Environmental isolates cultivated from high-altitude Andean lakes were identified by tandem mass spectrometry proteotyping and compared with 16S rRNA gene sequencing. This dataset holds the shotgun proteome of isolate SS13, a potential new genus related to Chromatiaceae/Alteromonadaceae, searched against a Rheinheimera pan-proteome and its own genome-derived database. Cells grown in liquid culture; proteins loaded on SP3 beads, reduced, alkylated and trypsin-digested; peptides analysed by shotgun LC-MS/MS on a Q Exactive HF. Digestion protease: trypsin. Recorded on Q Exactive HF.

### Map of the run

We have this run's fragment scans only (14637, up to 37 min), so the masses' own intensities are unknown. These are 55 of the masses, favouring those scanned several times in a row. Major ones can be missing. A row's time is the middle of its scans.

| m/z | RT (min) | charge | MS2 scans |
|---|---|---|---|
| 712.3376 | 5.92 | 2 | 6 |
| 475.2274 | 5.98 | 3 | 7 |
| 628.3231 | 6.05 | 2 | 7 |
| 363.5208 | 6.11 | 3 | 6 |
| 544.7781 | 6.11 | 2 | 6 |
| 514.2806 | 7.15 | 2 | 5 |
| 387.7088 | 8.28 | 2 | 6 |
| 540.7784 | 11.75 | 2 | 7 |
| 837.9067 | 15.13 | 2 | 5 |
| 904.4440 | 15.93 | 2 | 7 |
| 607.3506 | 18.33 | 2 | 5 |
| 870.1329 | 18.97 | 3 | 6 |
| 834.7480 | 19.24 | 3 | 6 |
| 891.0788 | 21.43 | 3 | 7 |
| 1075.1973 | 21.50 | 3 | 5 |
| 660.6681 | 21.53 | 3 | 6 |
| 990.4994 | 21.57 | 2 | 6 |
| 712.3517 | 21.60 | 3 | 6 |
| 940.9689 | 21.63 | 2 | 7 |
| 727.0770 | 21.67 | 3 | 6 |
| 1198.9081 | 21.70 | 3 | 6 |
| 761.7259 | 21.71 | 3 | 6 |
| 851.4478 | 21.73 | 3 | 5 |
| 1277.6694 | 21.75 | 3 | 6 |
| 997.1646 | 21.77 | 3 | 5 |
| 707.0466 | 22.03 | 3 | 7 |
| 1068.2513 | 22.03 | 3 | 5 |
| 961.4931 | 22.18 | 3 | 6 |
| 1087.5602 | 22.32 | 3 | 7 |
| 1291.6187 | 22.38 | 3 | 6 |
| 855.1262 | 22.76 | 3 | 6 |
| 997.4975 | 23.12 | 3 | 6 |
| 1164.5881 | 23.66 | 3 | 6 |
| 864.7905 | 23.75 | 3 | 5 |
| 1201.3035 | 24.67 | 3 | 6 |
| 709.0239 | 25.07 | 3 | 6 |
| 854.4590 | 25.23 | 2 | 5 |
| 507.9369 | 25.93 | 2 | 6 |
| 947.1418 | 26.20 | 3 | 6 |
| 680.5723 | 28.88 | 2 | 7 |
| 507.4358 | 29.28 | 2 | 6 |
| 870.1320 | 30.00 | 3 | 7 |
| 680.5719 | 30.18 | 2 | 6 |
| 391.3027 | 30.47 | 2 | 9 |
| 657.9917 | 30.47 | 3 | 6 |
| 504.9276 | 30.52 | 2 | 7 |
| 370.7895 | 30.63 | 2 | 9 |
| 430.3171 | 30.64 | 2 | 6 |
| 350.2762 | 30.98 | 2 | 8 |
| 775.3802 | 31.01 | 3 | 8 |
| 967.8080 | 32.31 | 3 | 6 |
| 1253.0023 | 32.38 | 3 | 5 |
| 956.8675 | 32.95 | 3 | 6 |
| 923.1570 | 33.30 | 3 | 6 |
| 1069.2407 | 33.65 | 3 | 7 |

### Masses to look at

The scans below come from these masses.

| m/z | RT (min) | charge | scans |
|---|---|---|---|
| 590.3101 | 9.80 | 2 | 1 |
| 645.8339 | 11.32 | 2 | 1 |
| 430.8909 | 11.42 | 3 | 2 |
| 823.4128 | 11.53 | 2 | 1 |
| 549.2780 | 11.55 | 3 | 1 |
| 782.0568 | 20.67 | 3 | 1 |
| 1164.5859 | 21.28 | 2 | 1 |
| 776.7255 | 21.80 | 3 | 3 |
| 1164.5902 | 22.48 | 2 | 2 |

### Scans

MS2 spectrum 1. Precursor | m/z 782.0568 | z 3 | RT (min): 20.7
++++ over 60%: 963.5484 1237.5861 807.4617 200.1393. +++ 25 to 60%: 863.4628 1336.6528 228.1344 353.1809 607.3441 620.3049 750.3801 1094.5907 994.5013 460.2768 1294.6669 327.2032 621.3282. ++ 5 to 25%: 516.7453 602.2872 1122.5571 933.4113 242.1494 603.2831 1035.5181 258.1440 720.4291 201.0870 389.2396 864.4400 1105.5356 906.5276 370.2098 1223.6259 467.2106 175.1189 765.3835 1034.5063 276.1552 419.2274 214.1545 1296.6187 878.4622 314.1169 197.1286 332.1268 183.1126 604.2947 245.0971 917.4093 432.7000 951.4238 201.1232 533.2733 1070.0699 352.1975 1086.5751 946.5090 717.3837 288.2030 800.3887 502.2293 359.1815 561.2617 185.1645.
Fragment annotation:
  276.1552 y2
  389.2396 y3
  460.2768 y4
  607.3441 y5
  720.4291 y6
  807.4617 y7
  906.5276 y8
  963.5484 y9
  1094.5907 y10
  1223.6259 y11
  1294.6669 y12
  242.1494 b2
  370.2098 b3
  533.2733 b4
  620.3049 b5
  951.4238 b8
  258.1440 y2-H2O
  352.1975 b3-H2O
  353.1809 b3-NH3
  602.2872 b5-H2O
  603.2831 b5-NH3
  800.3887 b7-CH4SO
  933.4113 b8-H2O
  214.1545 a2
  183.1126 int. SI-H2O
  201.0870 int. AE
  201.1232 int. SI
  245.0971 int. PM[+15.9949]
  314.1169 int. SPM[+15.9949]-H2O
  332.1268 int. SPM[+15.9949]
  419.2274 int. SIFA
  502.2293 int. PM[+15.9949]SVA
First choice: QLQYSPM[+15.9949]SVAEMGVSIFAIEK (prob. 0.99)

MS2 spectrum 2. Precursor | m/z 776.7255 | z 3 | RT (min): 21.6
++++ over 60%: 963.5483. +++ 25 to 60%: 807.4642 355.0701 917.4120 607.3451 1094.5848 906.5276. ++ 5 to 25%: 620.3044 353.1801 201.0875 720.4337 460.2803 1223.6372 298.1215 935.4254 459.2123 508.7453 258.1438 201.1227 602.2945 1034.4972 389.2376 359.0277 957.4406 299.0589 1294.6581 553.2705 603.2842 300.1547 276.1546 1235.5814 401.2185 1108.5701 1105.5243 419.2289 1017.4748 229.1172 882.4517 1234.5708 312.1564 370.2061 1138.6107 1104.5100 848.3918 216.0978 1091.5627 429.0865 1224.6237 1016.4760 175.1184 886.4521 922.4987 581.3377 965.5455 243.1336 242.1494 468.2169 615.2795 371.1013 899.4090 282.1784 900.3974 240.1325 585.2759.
Relative to scan 1, the neutral mass is about 15.99 Da lighter. Recurring here: scan 1's y5, y6, y7, y8, y9, y10, y11 and y12. Shifted by that mass: that scan's b8 to 935.4254.
Fragment annotation:
  276.1546 y2
  389.2376 y3
  460.2803 y4
  607.3451 y5
  720.4337 y6
  807.4642 y7
  906.5276 y8
  963.5483 y9
  1094.5848 y10
  1223.6372 y11
  1294.6581 y12
  242.1494 b2
  370.2061 b3
  620.3044 b5
  848.3918 b7
  935.4254 b8
  1034.4972 b9
  1105.5243 b10
  1234.5708 b11
  258.1438 y2-H2O
  1091.5627 y20-H2O^2
  353.1801 b3-NH3
  602.2945 b5-H2O
  603.2842 b5-NH3
  917.4120 b8-H2O
  1016.4760 b9-H2O
  1017.4748 b9-NH3
  201.0875 int. AE
  201.1227 int. SI
  243.1336 int. IE
  300.1547 int. VAE
  419.2289 int. SIFA
  615.2795 int. PMSVAE
  1235.5814 b11 isotope
First choice: QLQYSPMSVAEMGVSIFAIEK (prob. 0.99)

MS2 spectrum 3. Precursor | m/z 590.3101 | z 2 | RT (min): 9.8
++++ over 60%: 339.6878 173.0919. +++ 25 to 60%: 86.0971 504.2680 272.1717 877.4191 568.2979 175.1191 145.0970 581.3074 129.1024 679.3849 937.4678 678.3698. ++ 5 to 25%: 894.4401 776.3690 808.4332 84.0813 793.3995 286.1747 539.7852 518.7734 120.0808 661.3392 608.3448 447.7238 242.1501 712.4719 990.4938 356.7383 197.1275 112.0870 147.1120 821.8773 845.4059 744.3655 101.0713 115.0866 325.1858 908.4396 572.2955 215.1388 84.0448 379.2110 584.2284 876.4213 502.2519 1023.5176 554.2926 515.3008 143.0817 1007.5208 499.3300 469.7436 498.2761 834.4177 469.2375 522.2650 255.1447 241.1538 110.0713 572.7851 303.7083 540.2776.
Fragment annotation:
  175.1191 y1
  272.1717 y2
  515.3008 y4
  678.3698 y5
  339.6878 y5^2
  793.3995 y6
  894.4401 y7
  447.7238 y7^2
  1007.5208 y8
  504.2680 y8^2
  539.7852 y9^2
  173.0919 b2
  286.1747 b3
  502.2519 b5
  908.4396 b8
  255.1447 y2-NH3
  498.2761 y4-NH3
  661.3392 y5-NH3
  776.3690 y6-NH3
  876.4213 y7-H2O
  877.4191 y7-NH3
  990.4938 y8-NH3
  145.0970 a2
  581.3074 parent-H2O^2
  197.1275 int. LT-H2O
  215.1388 int. LT
  86.0971 Imm-L/I
  112.0870 Imm-R-NH3
First choice: TALTDYSRPR (prob. 0.99)

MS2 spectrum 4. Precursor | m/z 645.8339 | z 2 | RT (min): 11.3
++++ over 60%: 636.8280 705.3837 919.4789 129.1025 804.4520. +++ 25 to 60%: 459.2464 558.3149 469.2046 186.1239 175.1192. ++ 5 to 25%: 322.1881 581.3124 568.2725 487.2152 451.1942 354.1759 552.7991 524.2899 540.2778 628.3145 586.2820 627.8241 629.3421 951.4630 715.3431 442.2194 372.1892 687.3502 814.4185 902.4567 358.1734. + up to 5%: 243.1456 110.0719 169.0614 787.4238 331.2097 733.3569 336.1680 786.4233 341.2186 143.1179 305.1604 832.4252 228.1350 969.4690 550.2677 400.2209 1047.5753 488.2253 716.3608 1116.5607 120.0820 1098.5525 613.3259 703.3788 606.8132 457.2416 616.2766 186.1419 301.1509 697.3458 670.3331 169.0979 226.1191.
Fragment annotation:
  175.1192 y1
  322.1881 y2
  459.2464 y3
  558.3149 y4
  705.3837 y5
  804.4520 y6
  919.4789 y7
  1047.5753 y8
  524.2899 y8^2
  552.7991 y9^2
  581.3124 y10^2
  372.1892 b4
  487.2152 b5
  586.2820 b6
  733.3569 b7
  832.4252 b8
  305.1604 y2-NH3
  442.2194 y3-NH3
  787.4238 y6-NH3
  902.4567 y7-NH3
  169.0614 b2-H2O
  354.1759 b4-H2O
  469.2046 b5-H2O
  568.2725 b6-H2O
  715.3431 b7-H2O
  358.1734 b7-H2O^2
  951.4630 b9-H2O
  550.2677 b10-NH3^2
  636.8280 parent-H2O^2
  186.1239 int. GK
  243.1456 int. GGK
  301.1509 int. GKD
  400.2209 int. GKDV
  110.0719 Imm-H
  120.0820 Imm-F
First choice: EGGKDVFVHFR (prob. 0.99)

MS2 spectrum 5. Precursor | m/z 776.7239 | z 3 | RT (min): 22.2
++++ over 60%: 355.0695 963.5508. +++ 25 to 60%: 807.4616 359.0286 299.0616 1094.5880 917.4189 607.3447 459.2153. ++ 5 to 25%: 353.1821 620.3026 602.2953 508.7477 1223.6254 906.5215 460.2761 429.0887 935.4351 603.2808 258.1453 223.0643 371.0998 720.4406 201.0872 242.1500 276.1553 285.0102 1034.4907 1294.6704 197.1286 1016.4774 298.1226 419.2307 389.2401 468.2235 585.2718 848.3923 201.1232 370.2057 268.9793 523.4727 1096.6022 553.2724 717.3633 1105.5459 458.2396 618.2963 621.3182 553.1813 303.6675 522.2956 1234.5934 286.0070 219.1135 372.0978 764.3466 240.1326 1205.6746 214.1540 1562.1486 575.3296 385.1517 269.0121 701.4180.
The same precursor as scan 2. The peaks in common include scan 2's y5, y6, y7, y8, y9, y10, y11 and y12.
Fragment annotation:
  276.1553 y2
  389.2401 y3
  460.2761 y4
  607.3447 y5
  720.4406 y6
  807.4616 y7
  906.5215 y8
  963.5508 y9
  1094.5880 y10
  1223.6254 y11
  1294.6704 y12
  242.1500 b2
  370.2057 b3
  620.3026 b5
  717.3633 b6
  848.3923 b7
  935.4351 b8
  1034.4907 b9
  1105.5459 b10
  1234.5934 b11
  258.1453 y2-H2O
  353.1821 b3-NH3
  602.2953 b5-H2O
  603.2808 b5-NH3
  917.4189 b8-H2O
  1016.4774 b9-H2O
  214.1540 a2
  201.0872 int. AE
  201.1232 int. SI
  219.1135 int. FA
  419.2307 int. SIFA
First choice: QLQYSPMSVAEMGVSIFAIEK (prob. 0.99)

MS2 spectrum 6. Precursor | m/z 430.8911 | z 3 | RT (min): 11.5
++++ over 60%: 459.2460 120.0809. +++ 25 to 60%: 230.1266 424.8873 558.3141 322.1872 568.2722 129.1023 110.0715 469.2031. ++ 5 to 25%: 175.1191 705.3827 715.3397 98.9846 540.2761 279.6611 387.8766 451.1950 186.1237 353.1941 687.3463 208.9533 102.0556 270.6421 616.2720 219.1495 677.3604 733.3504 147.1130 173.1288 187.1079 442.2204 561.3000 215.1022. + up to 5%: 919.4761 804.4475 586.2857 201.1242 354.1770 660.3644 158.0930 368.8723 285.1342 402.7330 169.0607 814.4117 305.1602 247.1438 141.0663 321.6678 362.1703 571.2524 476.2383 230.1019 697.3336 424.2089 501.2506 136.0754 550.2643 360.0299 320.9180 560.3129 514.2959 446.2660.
Same neutral mass as scan 4, at another charge and at about the same time. Recurring here: scan 4's b7, y1, y2, y3, y4, y5, y6 and y7.
Fragment annotation:
  175.1191 y1
  322.1872 y2
  459.2460 y3
  230.1266 y3^2
  558.3141 y4
  279.6611 y4^2
  705.3827 y5
  353.1941 y5^2
  804.4475 y6
  402.7330 y6^2
  919.4761 y7
  368.8723 y9^3
  387.8766 y10^3
  586.2857 b6
  733.3504 b7
  158.0930 y1-NH3
  305.1602 y2-NH3
  442.2204 y3-NH3
  169.0607 b2-H2O
  354.1770 b4-H2O
  469.2031 b5-H2O
  568.2722 b6-H2O
  285.1342 b6-NH3^2
  715.3397 b7-H2O
  814.4117 b8-H2O
  476.2383 b9-H2O^2
  550.2643 b10-NH3^2
  102.0556 a1
  424.8873 parent-H2O^3
  186.1237 int. GK
  187.1079 int. DV-CO
  215.1022 int. DV
  219.1495 int. VF-CO
  247.1438 int. VF
  362.1703 int. DVF
  110.0715 Imm-H
  120.0809 Imm-F
First choice: EGGKDVFVHFR (prob. 0.99)

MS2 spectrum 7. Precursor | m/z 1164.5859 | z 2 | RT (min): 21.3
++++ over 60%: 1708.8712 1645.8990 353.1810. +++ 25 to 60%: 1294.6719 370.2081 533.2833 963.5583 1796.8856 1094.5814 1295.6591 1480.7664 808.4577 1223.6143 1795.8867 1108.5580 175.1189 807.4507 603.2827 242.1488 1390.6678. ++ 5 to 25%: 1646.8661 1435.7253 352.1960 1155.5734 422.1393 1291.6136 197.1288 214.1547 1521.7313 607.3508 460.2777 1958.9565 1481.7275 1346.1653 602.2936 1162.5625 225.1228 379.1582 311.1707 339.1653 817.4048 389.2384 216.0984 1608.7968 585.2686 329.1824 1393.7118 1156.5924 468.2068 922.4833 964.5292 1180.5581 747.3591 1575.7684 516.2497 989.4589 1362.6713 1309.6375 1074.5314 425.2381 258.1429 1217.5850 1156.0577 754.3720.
Same neutral mass as scan 2, at another charge and at about the same time. Recurring here: that scan's y3, y4, y5, y7, y9, y10, y11 and y12.
Fragment annotation:
  389.2384 y3
  460.2777 y4
  607.3508 y5
  807.4507 y7
  963.5583 y9
  1094.5814 y10
  1223.6143 y11
  1294.6719 y12
  1393.7118 y13
  1480.7664 y14
  1708.8712 y16
  1795.8867 y17
  1958.9565 y18
  242.1488 b2
  370.2081 b3
  1521.7313 b14
  258.1429 y2-H2O
  225.1228 b2-NH3
  352.1960 b3-H2O
  353.1810 b3-NH3
  516.2497 b4-NH3
  602.2936 b5-H2O
  603.2827 b5-NH3
  214.1547 a2
  1155.5734 parent-H2O^2
  1156.0577 parent-NH3^2
  379.1582 int. QYS
  1796.8856 y17 isotope
First choice: QLQYSPMSVAEMGVSIFAIEK (prob. 0.99)

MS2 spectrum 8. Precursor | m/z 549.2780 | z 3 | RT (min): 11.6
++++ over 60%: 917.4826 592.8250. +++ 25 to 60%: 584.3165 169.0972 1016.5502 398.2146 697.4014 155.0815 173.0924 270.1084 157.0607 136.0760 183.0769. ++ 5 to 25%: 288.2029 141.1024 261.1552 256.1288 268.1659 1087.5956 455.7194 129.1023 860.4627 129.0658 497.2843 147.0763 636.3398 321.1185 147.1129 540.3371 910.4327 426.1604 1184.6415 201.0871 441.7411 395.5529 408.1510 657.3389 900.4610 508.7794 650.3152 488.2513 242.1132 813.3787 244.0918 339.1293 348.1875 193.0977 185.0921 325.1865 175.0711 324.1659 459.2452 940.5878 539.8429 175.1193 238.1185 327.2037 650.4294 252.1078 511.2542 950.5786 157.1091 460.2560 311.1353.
Fragment annotation:
  147.1129 y1
  261.1552 y2
  398.2146 y3
  497.2843 y4
  584.3165 y5
  697.4014 y6
  860.4627 y7
  917.4826 y8
  459.2452 y8^2
  1016.5502 y9
  508.7794 y9^2
  1087.5956 y10
  1184.6415 y11
  592.8250 y11^2
  636.3398 y12^2
  201.0871 b2
  129.1023 y1-H2O
  900.4610 y8-NH3
  183.0769 b2-H2O
  270.1084 b3-H2O
  173.0924 a2
  141.1024 int. PA-CO
  147.0763 int. SS-CO
  157.0607 int. SS-H2O
  169.0972 int. PA
  175.0711 int. SS
  185.0921 int. SP
  238.1185 int. SPA-H2O
  252.1078 int. HN
  256.1288 int. SPA
  268.1659 int. PAV
  324.1659 int. SVH
  325.1865 int. PAVG
  488.2513 int. PAVGY
  136.0760 Imm-Y
First choice: EASSSPAVGYLSVHNK (prob. 0.99)

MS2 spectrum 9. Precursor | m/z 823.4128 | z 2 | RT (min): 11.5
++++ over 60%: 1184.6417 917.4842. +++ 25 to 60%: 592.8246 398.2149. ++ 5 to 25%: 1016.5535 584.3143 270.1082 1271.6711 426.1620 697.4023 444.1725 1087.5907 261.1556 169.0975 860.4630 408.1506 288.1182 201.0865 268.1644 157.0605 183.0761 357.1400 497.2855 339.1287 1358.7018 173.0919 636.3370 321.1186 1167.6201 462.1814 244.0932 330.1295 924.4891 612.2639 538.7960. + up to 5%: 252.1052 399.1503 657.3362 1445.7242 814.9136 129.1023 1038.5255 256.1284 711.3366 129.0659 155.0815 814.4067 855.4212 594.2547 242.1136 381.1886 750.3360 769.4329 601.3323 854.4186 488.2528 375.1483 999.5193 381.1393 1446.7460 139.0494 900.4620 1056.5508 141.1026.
Same neutral mass as scan 8, in a different charge state and at about the same time. The peaks in common include that scan's y6, y7, y8, y9, y10, y11, y11^2 and y12^2.
Fragment annotation:
  261.1556 y2
  398.2149 y3
  497.2855 y4
  584.3143 y5
  697.4023 y6
  860.4630 y7
  917.4842 y8
  1016.5535 y9
  1087.5907 y10
  1184.6417 y11
  592.8246 y11^2
  1271.6711 y12
  636.3370 y12^2
  1358.7018 y13
  1445.7242 y14
  201.0865 b2
  288.1182 b3
  375.1483 b4
  462.1814 b5
  129.1023 y1-H2O
  381.1886 y3-NH3
  900.4620 y8-NH3
  999.5193 y9-NH3
  1167.6201 y11-NH3
  183.0761 b2-H2O
  270.1082 b3-H2O
  357.1400 b4-H2O
  444.1725 b5-H2O
  612.2639 b7-H2O
  711.3366 b8-H2O
  173.0919 a2
  814.4067 parent-H2O^2
  141.1026 int. PA-CO
  169.0975 int. PA
  256.1284 int. SPA
  268.1644 int. PAV
  488.2528 int. PAVGY
  601.3323 int. PAVGYL
  814.9136 parent-H2O^2 isotope
First choice: EASSSPAVGYLSVHNK (prob. 0.99)

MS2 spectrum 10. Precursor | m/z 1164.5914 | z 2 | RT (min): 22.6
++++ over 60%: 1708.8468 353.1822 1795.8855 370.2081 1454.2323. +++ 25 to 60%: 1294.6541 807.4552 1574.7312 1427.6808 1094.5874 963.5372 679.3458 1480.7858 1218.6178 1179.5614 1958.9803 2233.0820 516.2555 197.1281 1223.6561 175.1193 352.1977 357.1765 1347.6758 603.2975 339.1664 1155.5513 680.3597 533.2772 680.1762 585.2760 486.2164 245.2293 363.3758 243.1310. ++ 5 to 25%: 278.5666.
The same precursor as scan 7. Recurring here: that scan's y7, y9, y10, y12, y14, y16, y17 and y18.
Fragment annotation:
  807.4552 y7
  963.5372 y9
  1094.5874 y10
  1223.6561 y11
  1294.6541 y12
  1480.7858 y14
  1708.8468 y16
  1795.8855 y17
  1958.9803 y18
  370.2081 b3
  533.2772 b4
  352.1977 b3-H2O
  353.1822 b3-NH3
  516.2555 b4-NH3
  243.1310 int. IE
First choice: QLQYSPMSVAEMGVSIFAIEK (prob. 0.90)

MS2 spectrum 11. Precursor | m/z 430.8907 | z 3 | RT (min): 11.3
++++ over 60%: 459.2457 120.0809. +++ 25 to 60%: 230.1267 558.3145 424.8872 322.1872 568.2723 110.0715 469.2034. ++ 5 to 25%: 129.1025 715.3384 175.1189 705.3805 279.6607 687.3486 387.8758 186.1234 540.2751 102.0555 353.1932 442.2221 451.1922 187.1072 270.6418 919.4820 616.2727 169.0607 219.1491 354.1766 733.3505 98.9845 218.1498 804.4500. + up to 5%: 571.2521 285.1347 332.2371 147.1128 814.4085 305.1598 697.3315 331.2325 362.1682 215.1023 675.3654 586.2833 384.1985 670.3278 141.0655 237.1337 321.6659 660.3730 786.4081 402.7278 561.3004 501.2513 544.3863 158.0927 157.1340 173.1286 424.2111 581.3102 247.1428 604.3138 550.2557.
Same precursor as scan 6 and at about the same time. Shared peaks include that scan's y4, y4^2, y5, y5^2, y6, y6^2, y7 and y10^3.
Fragment annotation:
  175.1189 y1
  322.1872 y2
  459.2457 y3
  230.1267 y3^2
  558.3145 y4
  279.6607 y4^2
  705.3805 y5
  353.1932 y5^2
  804.4500 y6
  402.7278 y6^2
  919.4820 y7
  581.3102 y10^2
  387.8758 y10^3
  586.2833 b6
  733.3505 b7
  158.0927 y1-NH3
  305.1598 y2-NH3
  442.2221 y3-NH3
  169.0607 b2-H2O
  354.1766 b4-H2O
  469.2034 b5-H2O
  568.2723 b6-H2O
  285.1347 b6-NH3^2
  715.3384 b7-H2O
  814.4085 b8-H2O
  102.0555 a1
  424.8872 parent-H2O^3
  186.1234 int. GK
  187.1072 int. DV-CO
  215.1023 int. DV
  219.1491 int. VF-CO
  237.1337 int. VH
  247.1428 int. VF
  362.1682 int. DVF
  110.0715 Imm-H
  120.0809 Imm-F
First choice: EGGKDVFVHFR (prob. 0.99)

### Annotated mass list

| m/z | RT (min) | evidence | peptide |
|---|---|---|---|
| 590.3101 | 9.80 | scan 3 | TALTDYSRPR |
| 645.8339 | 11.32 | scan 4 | EGGKDVFVHFR |
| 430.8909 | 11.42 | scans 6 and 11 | EGGKDVFVHFR |
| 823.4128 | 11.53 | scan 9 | EASSSPAVGYLSVHNK |
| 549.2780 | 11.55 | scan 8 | EASSSPAVGYLSVHNK |
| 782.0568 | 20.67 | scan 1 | QLQYSPM[+15.9949]SVAEMGVSIFAIEK |
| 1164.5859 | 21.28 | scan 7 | QLQYSPMSVAEMGVSIFAIEK |
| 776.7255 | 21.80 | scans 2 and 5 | QLQYSPMSVAEMGVSIFAIEK |
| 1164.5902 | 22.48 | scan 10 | QLQYSPMSVAEMGVSIFAIEK |